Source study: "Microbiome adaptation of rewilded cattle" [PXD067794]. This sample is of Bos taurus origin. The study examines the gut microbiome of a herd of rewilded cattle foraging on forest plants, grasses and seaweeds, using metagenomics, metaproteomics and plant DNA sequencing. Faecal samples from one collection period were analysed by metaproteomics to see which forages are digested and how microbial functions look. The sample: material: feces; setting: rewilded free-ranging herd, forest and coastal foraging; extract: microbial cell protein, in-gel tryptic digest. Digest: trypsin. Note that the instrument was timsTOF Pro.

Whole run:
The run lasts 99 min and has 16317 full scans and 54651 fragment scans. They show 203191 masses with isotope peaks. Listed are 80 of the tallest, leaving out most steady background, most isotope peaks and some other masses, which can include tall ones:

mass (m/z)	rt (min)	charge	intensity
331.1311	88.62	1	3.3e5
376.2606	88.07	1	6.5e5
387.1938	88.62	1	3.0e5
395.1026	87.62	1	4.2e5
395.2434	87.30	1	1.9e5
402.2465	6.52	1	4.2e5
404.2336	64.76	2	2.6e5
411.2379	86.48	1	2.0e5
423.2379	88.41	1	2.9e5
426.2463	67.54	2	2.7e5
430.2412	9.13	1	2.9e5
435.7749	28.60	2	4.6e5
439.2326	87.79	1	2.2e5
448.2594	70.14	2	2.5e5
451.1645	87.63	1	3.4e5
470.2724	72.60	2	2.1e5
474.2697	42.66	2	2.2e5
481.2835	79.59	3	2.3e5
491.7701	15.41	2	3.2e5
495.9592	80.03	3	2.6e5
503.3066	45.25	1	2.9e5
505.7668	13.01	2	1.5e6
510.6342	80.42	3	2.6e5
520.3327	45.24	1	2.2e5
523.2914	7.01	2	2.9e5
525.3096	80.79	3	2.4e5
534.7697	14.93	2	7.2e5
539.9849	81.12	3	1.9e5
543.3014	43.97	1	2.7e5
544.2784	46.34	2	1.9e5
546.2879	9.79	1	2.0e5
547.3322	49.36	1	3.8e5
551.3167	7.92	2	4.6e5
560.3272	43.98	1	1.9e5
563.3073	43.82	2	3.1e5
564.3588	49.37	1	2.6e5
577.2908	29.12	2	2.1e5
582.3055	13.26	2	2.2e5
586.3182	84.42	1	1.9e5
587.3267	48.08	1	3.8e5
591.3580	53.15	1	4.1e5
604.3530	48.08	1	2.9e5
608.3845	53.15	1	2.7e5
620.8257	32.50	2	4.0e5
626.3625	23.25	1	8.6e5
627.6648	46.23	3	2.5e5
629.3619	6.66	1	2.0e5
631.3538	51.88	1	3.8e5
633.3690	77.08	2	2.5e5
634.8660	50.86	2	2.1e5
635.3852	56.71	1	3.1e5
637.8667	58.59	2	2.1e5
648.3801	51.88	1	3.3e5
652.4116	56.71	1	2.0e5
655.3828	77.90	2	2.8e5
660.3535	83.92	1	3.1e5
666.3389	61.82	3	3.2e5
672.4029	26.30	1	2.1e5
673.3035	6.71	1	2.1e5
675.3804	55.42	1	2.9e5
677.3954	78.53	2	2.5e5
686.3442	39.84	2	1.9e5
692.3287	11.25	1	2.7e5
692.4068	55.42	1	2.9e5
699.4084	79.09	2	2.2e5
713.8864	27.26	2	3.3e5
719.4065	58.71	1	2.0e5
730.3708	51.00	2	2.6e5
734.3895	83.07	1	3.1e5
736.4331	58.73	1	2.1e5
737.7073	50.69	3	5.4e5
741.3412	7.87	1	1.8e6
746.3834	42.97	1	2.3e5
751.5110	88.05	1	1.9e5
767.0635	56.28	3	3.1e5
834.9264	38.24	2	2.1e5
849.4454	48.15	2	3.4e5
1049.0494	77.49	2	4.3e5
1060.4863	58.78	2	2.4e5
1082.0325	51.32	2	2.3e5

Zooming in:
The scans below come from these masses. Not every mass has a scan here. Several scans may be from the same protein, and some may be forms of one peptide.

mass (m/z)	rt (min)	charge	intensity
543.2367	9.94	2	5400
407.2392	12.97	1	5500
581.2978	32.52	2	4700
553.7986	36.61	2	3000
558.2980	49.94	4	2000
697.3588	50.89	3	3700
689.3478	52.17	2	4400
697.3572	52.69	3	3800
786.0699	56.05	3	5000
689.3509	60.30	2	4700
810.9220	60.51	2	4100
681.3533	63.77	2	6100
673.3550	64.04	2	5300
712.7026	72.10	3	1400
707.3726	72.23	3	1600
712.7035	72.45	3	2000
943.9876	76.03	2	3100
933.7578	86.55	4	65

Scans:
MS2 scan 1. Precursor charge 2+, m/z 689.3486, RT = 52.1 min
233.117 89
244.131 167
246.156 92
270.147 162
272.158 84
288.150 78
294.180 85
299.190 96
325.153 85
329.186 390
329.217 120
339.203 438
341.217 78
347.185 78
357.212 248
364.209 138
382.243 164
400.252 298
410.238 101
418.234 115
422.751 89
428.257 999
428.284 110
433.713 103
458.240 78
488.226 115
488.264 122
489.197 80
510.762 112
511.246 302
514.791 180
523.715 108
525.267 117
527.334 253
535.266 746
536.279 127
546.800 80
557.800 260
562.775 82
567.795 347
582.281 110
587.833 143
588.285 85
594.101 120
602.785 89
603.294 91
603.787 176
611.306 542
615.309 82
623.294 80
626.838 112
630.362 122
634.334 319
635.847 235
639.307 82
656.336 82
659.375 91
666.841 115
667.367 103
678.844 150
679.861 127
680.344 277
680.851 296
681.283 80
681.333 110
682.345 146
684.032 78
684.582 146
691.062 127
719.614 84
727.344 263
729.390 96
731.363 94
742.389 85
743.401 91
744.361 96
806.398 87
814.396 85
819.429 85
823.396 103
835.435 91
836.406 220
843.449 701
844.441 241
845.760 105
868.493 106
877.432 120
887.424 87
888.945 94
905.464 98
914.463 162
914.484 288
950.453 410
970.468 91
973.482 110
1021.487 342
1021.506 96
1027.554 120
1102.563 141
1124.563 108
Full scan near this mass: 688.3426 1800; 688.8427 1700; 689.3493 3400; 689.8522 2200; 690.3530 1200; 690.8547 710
Peptide call: GVSLANW[+31.9898]VC[+57.0215]LAR
Confidence in the match: 0.85
Peak labels:
244.13 b3
246.16 y2
272.16 internal SLA
329.22 a4
339.20 b4-H2O
357.21 b4
400.25 a5
410.24 b5-H2O
428.26 b5
511.25 y8^2+
525.27 b6-NH3
567.80 y9^2+
602.79 y10-NH3^2+
611.31 y10^2+
680.34 p-H2O^2+
680.85 p-NH3^2+
836.41 y6
950.45 y7
1021.49 y8

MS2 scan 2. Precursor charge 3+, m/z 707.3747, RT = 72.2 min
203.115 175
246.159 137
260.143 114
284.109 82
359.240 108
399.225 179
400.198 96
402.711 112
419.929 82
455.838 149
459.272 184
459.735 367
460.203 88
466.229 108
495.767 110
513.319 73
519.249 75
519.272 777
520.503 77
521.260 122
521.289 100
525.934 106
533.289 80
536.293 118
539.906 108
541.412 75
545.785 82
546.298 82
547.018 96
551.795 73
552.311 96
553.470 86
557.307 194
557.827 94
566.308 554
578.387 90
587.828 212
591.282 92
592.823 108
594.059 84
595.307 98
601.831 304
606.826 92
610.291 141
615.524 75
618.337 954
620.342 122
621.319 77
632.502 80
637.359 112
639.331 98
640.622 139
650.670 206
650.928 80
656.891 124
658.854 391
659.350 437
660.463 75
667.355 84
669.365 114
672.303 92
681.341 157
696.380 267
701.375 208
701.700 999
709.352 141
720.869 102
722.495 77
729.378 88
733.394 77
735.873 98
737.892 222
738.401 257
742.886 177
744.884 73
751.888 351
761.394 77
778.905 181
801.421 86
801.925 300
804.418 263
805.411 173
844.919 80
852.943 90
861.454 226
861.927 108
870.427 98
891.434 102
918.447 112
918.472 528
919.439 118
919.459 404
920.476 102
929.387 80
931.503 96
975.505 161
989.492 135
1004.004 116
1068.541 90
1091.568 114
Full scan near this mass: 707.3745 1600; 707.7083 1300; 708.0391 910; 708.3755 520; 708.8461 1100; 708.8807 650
Peptide call: LGLDGYRGVSLANWVC[+57.0215]LAR
Confidence in the match: 0.99
Peak labels:
246.16 y2
260.14 y4^2+
359.24 y3
399.23 b4
400.20 internal NWV
402.71 y6^2+
459.74 y7^2+
519.27 y4
551.80 y9^2+
557.31 b11-H2O^2+
566.31 b11^2+
592.82 b12-H2O^2+
595.31 y10^2+
601.83 b12^2+
618.34 y5
650.67 y17^3+
658.85 b13^2+
659.35 b13^2+ iso1
701.38 p-H2O^3+
701.70 p-NH3^3+
742.89 b14-H2O^2+
751.89 b14^2+
801.42 b15^2+
804.42 y6
852.94 y15-NH3^2+
861.45 y15^2+
918.47 y7
931.50 b9
975.51 y17^2+
989.49 y8
1004.00 y18^2+

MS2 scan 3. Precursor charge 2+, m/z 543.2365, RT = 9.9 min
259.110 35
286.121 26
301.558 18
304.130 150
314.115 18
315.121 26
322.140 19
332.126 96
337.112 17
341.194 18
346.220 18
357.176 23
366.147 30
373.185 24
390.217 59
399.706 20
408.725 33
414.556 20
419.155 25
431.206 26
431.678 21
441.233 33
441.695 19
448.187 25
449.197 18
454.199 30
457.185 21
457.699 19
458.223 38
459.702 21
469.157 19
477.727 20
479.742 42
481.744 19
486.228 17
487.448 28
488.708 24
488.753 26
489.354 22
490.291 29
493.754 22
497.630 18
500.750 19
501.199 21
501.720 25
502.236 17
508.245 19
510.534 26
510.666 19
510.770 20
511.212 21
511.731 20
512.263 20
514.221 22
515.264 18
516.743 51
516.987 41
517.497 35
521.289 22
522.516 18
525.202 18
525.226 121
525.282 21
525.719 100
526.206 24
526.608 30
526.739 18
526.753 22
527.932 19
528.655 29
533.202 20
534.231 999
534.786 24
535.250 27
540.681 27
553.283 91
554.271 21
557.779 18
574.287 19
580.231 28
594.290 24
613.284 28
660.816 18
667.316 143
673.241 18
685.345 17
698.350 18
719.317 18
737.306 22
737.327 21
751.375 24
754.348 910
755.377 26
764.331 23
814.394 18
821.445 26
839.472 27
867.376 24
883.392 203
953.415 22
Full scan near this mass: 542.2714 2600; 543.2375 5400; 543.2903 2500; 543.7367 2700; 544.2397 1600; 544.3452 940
Peptide call: W[+15.9949]ESNYNTR
Confidence in the match: 0.90
Peak labels:
304.13 a2
314.12 b2-H2O
332.13 b2
373.19 y3-NH3
419.16 b3
533.20 b4
534.23 p-H2O^2+
553.28 y4
667.32 y5
737.33 y6-NH3
754.35 y6
883.39 y7

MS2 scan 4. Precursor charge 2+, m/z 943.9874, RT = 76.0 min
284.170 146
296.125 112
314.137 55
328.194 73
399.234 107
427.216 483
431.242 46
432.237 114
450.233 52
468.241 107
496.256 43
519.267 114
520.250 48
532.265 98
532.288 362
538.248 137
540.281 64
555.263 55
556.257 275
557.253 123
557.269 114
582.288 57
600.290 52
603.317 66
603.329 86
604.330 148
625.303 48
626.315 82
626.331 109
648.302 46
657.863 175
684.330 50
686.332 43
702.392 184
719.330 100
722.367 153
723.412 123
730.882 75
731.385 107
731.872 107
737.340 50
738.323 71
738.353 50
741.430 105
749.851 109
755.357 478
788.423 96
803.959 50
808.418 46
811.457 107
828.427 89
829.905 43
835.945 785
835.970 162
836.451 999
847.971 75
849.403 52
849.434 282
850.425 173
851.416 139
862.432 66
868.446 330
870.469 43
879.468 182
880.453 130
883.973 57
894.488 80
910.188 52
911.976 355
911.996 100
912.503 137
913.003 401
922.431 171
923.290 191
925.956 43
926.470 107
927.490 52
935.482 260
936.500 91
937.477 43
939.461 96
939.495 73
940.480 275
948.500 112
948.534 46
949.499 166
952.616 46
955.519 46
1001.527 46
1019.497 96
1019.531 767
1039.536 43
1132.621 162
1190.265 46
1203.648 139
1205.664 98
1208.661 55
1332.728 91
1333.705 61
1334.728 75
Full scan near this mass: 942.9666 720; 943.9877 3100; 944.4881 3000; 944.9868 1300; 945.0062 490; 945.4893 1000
Peptide call: [+42.0106]-SSPLEQALAVM[+15.9949]VATFHK
Confidence in the match: 0.99
Peak labels:
284.17 y2
296.13 b3-H2O
314.14 b3
427.22 b4
431.24 y3
532.29 y4
538.25 b5-H2O
556.26 b5
603.33 y5
684.33 b6
702.39 y6
722.37 y13-NH3^2+
730.88 y13^2+
731.39 y13^2+ iso1
737.34 b7-H2O
738.32 b7-NH3
755.36 b7
835.95 y15^2+
836.45 y15^2+ iso1
849.43 y7
850.43 b8-H2O
851.42 b8-NH3
862.43 b16-NH3^2+
868.45 b8
870.47 y16-H2O^2+
879.47 y16^2+
935.48 p-NH3^2+
939.50 b9
948.50 y8
1001.53 y9-H2O
1019.53 y9
1132.62 y10
1203.65 y11

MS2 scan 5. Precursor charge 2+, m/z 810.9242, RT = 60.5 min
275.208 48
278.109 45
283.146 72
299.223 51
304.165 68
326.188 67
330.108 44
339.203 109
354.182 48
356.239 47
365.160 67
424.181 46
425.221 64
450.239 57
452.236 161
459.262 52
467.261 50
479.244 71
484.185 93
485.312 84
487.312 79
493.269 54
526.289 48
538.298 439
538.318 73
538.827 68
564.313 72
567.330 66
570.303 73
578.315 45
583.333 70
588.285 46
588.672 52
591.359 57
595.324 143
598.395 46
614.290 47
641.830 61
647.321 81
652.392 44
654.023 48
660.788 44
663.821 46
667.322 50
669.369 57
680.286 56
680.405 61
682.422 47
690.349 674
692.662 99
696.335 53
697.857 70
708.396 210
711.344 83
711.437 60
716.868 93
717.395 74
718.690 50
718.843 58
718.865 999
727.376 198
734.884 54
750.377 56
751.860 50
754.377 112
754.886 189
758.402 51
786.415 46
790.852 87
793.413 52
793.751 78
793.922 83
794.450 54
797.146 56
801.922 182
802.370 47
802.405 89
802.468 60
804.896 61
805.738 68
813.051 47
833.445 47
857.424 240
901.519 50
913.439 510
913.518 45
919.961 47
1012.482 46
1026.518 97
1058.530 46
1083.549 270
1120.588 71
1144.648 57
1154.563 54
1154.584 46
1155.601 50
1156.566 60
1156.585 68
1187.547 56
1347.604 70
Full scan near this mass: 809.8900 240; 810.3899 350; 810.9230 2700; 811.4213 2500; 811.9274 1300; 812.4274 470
Peptide call: LAGPQAGLGEYLFER
Confidence in the match: 0.99
Peak labels:
304.17 y2
339.20 b4
450.24 b5-NH3
467.26 b5
538.30 b6
564.31 y4
595.32 b7
641.83 y11^2+
680.41 a8
690.35 y12^2+
708.40 b8
718.87 y13^2+
727.38 y5
754.38 y14^2+
801.92 p-H2O^2+
802.41 p-NH3^2+
913.44 y7
1026.52 y8
1083.55 y9
1154.58 y10

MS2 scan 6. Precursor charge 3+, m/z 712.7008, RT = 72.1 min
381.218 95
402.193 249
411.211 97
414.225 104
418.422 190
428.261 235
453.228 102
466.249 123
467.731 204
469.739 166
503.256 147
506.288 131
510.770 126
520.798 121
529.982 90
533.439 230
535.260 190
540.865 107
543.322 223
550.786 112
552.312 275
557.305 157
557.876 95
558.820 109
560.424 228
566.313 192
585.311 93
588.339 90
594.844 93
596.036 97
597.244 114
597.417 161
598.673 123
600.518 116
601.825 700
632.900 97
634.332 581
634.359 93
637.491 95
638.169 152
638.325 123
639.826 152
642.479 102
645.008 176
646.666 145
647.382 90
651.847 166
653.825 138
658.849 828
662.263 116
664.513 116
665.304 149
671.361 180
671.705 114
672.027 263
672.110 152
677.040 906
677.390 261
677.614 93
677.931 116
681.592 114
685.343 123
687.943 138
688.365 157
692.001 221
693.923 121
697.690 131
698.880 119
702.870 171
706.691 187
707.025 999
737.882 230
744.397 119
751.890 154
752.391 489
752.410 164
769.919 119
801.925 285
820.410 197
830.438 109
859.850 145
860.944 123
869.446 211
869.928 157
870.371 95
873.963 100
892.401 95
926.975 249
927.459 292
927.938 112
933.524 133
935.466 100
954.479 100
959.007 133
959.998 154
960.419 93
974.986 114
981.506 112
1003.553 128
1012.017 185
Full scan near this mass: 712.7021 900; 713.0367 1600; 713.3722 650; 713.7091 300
Peptide call: not identified

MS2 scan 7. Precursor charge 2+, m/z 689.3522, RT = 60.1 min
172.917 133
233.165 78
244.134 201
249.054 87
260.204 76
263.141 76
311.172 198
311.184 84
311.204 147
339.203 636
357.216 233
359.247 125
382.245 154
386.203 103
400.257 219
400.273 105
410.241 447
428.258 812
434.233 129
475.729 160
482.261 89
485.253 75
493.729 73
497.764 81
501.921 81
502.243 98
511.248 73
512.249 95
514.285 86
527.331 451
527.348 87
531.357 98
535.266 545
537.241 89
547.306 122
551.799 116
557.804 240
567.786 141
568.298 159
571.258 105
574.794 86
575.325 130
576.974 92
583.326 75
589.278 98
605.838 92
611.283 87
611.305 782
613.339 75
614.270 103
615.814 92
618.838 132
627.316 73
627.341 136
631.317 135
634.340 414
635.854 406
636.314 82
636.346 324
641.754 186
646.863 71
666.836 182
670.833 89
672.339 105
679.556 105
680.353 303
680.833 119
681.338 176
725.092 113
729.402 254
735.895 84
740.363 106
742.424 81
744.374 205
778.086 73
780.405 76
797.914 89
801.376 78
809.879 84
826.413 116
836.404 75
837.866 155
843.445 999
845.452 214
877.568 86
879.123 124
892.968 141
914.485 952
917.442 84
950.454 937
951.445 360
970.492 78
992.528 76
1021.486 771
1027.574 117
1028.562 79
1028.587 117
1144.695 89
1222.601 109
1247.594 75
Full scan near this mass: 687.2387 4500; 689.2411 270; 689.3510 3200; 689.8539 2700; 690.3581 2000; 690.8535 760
Same precursor as scan 1, but 8 min later. Shared peaks include scan 1's b4, b5, y6, y7, y8, y8^2+, y9^2+ and y10^2+.
Peptide call: GVSLANW[+31.9898]VC[+57.0215]LAR
Confidence in the match: 0.85
Peak labels:
244.13 b3
339.20 b4-H2O
357.22 b4
359.25 y3
386.20 internal SLAN
400.26 a5
410.24 b5-H2O
428.26 b5
475.73 y7^2+
502.24 y4-NH3
511.25 y8^2+
567.79 y9^2+
611.31 y10^2+
680.35 p-H2O^2+
680.83 p-NH3^2+
681.34 p-NH3^2+ iso1
836.40 y6
950.45 y7
1021.49 y8

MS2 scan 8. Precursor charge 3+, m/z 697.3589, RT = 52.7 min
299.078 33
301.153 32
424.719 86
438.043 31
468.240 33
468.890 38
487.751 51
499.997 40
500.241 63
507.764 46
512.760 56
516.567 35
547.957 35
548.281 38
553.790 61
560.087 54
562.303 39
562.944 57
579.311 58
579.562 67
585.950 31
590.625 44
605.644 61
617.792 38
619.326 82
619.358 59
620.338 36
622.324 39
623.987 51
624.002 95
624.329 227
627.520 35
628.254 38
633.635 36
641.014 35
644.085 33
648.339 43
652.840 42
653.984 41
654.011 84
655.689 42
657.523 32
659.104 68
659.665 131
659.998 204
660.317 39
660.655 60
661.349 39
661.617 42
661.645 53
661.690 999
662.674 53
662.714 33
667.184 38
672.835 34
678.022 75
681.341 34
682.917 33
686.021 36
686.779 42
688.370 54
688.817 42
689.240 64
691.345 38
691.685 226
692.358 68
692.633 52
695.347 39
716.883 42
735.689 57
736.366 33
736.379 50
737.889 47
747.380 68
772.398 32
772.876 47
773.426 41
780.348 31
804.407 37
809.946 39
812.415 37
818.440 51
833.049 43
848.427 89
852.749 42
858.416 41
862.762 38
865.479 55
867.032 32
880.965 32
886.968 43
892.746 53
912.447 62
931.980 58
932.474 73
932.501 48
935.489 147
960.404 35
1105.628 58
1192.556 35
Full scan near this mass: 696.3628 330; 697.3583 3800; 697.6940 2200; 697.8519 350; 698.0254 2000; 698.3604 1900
Peptide call: IP[+15.9949]C[+57.0215]SALLKDDITQAVAC[+57.0215]AK
Confidence in the match: 0.40
Peak labels:
424.72 y8^2+
507.76 b9^2+
548.28 y5
619.33 y6
659.67 y18^3+
660.00 y18^3+ iso1
691.35 p-H2O^3+
691.69 p-NH3^3+
716.88 y13^2+
736.38 b13^2+
747.38 y7
773.43 y14^2+
812.42 b15-H2O^2+
848.43 y8
932.47 y17^2+

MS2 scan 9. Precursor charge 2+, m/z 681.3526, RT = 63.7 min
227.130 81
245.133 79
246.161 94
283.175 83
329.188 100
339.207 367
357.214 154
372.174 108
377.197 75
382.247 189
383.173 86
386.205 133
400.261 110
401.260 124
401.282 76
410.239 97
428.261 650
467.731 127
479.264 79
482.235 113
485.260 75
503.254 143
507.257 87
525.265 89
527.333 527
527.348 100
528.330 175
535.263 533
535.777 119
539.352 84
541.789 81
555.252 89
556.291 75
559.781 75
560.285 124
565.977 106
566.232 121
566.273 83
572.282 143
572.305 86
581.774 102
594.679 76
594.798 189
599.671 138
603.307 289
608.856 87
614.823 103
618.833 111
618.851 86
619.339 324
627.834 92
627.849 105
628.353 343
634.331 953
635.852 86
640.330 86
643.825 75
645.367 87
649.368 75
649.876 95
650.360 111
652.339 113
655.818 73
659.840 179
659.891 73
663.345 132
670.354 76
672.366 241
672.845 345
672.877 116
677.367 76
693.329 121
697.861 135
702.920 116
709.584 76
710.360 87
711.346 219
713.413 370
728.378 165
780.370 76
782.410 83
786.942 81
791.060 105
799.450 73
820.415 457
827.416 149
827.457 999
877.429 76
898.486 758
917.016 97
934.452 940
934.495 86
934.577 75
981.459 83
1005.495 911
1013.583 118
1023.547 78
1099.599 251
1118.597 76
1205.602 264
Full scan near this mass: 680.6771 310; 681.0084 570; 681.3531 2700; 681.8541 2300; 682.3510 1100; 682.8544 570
Peptide call: no confident match

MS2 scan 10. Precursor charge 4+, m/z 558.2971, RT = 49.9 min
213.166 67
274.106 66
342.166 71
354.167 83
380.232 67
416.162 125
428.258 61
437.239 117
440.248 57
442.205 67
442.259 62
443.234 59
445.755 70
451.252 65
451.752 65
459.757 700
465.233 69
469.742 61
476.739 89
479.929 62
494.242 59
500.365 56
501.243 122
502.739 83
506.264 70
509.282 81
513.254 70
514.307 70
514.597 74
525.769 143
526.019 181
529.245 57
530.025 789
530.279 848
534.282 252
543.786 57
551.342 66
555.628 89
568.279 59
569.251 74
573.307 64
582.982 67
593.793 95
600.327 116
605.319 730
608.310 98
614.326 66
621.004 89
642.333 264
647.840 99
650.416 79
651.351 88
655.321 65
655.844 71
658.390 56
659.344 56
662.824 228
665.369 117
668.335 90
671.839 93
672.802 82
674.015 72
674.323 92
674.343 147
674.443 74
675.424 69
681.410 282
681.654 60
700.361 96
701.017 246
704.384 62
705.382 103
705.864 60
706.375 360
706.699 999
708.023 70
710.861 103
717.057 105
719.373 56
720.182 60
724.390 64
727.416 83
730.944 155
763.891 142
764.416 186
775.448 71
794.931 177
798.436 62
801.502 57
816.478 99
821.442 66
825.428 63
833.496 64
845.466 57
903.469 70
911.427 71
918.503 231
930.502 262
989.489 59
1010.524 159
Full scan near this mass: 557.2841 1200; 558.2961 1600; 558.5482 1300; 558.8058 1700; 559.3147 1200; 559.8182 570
Peptide call: IPC[+57.0215]SALLKDDITQAVAC[+57.0215]AKR
Confidence in the match: 0.99
Peak labels:
416.16 internal PC[+57.0215]SA
442.26 b8^2+
529.25 b5
530.03 y19^4+
530.28 y14^3+
534.28 y4
605.32 y5
608.31 y11-NH3^2+
642.33 b6
655.84 b12-NH3^2+
674.02 y18^3+
674.34 y12^2+
704.38 y6
706.38 y19^3+
719.37 b13-H2O^2+
763.89 b14^2+
794.93 y14^2+
903.47 y8
930.50 y17^2+
1010.52 y18^2+

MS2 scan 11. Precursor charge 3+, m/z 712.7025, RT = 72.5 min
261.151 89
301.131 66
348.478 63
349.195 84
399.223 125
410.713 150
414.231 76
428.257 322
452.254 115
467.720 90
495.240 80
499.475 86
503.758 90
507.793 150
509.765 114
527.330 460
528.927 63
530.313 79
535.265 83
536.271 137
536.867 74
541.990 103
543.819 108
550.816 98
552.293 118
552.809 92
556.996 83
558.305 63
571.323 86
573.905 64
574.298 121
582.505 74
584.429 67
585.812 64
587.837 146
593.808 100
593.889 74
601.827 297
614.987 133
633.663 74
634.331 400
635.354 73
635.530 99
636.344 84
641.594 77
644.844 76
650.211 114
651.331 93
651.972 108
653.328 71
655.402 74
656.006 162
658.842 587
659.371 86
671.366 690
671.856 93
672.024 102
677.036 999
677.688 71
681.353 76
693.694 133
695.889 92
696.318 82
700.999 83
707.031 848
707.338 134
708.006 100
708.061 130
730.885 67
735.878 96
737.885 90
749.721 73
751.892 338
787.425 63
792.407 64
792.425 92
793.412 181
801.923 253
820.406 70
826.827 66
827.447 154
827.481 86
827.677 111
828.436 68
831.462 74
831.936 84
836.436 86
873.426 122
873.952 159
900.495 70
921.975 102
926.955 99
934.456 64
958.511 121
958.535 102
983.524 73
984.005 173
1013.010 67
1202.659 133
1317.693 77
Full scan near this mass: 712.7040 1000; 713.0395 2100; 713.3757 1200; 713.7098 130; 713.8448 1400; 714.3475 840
Peptide call: no peptide assigned

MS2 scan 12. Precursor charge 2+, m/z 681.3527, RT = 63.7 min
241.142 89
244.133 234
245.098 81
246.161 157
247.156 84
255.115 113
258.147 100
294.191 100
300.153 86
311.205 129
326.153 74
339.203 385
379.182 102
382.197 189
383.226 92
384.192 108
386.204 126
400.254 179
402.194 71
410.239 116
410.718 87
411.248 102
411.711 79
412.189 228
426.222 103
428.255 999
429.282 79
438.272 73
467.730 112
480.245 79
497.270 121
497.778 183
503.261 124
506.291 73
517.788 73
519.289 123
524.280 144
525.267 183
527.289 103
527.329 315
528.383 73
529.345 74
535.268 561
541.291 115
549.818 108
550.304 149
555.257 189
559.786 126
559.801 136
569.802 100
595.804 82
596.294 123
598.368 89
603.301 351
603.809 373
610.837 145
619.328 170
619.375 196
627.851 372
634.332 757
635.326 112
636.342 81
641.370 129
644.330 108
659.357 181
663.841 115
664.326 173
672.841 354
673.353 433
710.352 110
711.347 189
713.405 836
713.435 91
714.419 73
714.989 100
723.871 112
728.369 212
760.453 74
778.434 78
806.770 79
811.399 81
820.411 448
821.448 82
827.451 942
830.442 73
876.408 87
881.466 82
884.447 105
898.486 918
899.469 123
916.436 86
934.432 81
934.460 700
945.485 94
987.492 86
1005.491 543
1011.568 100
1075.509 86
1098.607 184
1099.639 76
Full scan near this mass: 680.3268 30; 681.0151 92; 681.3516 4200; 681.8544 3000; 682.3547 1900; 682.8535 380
Peptide call: none found

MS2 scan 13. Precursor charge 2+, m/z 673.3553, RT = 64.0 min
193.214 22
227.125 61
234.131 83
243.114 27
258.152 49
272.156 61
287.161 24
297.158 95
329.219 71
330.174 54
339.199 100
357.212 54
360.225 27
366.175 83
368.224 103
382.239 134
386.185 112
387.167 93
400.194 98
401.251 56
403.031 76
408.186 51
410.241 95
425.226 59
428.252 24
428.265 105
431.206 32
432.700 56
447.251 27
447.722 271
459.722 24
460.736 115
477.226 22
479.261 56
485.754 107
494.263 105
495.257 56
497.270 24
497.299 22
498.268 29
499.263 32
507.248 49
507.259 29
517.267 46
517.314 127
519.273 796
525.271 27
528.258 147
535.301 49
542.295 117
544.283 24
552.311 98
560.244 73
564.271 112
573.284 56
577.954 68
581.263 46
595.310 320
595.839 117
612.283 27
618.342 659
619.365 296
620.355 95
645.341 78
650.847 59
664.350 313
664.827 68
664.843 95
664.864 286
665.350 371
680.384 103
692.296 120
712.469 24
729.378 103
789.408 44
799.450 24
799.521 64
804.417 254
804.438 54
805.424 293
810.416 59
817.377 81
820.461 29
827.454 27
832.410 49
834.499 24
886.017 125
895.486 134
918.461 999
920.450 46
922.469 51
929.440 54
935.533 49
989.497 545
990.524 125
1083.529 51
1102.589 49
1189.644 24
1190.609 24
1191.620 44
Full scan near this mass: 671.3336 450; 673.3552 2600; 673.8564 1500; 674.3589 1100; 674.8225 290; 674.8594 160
Relative to scan 1, this peptide measures about 31.99 Da lighter. The peaks in common include that scan's b4 and b5. Moved by the same mass, divided by the ion's charge: that scan's y6 to 804.42, y7 to 918.46, y8 to 989.50, y8^2+ to 495.26, y10^2+ to 595.31.
Peptide call: GVSLANWVC[+57.0215]LAR
Confidence in the match: 0.99
Peak labels:
329.22 a4
339.20 b4-H2O
357.21 b4
410.24 b5-H2O
428.25 b5
495.26 y8^2+
519.27 y4
525.27 b6-NH3
542.30 b6
595.31 y10^2+
618.34 y5
664.35 p-H2O^2+
664.84 p-NH3^2+
799.45 a8
804.42 y6
810.42 b8-NH3
827.45 b8
918.46 y7
989.50 y8
1083.53 b10-NH3
1102.59 y9

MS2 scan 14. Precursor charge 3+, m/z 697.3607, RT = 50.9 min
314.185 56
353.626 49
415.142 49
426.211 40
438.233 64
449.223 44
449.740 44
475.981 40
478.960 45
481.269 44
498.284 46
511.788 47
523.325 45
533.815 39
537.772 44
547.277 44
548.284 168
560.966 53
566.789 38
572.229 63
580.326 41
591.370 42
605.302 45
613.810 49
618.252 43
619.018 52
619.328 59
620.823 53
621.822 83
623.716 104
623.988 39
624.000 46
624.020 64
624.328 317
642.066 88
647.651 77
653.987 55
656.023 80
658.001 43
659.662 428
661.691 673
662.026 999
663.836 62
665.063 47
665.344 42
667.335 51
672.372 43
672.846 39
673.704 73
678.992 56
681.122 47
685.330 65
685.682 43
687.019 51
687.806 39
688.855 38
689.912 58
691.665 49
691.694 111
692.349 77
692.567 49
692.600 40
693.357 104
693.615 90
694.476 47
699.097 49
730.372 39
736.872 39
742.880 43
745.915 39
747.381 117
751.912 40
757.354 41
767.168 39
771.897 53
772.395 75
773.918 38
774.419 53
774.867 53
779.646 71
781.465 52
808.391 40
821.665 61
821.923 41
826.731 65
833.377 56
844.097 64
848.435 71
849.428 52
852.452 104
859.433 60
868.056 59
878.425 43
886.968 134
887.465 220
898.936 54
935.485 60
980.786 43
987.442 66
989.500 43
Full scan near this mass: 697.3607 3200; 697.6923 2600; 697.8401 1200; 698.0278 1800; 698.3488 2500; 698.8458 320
Peptide call: IP[+15.9949]C[+57.0215]SALLKDDITQAVAC[+57.0215]AK
Confidence in the match: 0.35
Peak labels:
449.22 y4
481.27 y9^2+
548.28 y5
619.33 y6
621.82 b11^2+
659.66 y18^3+
663.84 b12-NH3^2+
691.69 p-NH3^3+
747.38 y7
771.90 b14^2+
772.40 b14^2+ iso1
848.44 y8
852.45 y16^2+

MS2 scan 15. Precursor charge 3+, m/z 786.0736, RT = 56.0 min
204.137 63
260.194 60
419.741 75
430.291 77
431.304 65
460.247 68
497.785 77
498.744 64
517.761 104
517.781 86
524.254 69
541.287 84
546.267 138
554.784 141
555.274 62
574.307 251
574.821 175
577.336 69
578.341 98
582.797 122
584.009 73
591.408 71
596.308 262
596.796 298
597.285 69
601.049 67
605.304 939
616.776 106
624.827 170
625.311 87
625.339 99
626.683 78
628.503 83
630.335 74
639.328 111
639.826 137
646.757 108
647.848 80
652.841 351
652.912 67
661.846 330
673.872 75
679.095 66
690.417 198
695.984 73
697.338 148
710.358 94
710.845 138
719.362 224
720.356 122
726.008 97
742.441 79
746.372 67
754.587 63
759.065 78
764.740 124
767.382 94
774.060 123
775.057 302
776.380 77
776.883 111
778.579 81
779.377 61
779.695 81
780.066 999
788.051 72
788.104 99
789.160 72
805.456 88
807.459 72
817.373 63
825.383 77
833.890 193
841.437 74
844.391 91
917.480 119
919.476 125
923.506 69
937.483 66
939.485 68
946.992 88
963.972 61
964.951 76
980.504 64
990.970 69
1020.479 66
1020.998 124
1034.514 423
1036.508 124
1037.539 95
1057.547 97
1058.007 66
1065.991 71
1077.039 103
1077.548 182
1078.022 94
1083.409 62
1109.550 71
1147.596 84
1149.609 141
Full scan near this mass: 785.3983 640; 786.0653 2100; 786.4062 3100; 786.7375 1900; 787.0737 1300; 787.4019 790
Peptide call: unidentified

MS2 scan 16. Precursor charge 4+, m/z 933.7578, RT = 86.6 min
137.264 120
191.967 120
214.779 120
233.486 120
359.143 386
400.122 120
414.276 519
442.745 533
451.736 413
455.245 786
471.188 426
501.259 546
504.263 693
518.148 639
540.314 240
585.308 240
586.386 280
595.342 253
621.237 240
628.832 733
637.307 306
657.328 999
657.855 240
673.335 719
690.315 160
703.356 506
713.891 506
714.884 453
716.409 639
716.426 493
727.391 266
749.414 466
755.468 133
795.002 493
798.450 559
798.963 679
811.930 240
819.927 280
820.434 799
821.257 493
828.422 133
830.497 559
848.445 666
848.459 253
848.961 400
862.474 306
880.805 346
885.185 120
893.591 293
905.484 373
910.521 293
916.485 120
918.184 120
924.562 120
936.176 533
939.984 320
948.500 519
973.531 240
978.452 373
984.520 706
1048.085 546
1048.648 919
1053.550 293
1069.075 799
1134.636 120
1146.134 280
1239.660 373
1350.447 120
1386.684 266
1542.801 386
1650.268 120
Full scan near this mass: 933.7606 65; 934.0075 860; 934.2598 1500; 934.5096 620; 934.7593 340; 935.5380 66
Peptide call: unassigned

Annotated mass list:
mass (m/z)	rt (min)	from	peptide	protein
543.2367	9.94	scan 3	W[+15.9949]ESNYNTR	Lysozyme C, milk isozyme (Q6B411)
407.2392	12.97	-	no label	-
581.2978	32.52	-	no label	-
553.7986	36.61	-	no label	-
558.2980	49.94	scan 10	IPC[+57.0215]SALLKDDITQAVAC[+57.0215]AKR	Lysozyme C, milk isozyme (Q6B411)
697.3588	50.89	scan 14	IP[+15.9949]C[+57.0215]SALLKDDITQAVAC[+57.0215]AK (only a guess)	Lysozyme C, milk isozyme (Q6B411), if the peptide is right
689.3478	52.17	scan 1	GVSLANW[+31.9898]VC[+57.0215]LAR	Lysozyme C, milk isozyme (Q6B411)
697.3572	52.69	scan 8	IP[+15.9949]C[+57.0215]SALLKDDITQAVAC[+57.0215]AK (only a guess)	Lysozyme C, milk isozyme (Q6B411), if the peptide is right
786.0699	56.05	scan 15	no label	-
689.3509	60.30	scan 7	GVSLANW[+31.9898]VC[+57.0215]LAR	Lysozyme C, milk isozyme (Q6B411)
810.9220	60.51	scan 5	LAGPQAGLGEYLFER	FTL
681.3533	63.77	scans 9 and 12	no label	-
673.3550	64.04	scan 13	GVSLANWVC[+57.0215]LAR	Lysozyme C, milk isozyme (Q6B411)
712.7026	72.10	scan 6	no label	-
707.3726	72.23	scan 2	LGLDGYRGVSLANWVC[+57.0215]LAR	Lysozyme C, milk isozyme (Q6B411)
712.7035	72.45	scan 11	no label	-
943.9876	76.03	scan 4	[+42.0106]-SSPLEQALAVM[+15.9949]VATFHK	S100A2
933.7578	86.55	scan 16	no label	-

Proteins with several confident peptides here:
- Scans 1, 2, 3, 7, 10 and 13: 4 peptides of Lysozyme C, milk isozyme (Q6B411). These scans cover residues 33-59 and 97-116 of its 148 residues. Scans 8 and 14 may belong here too.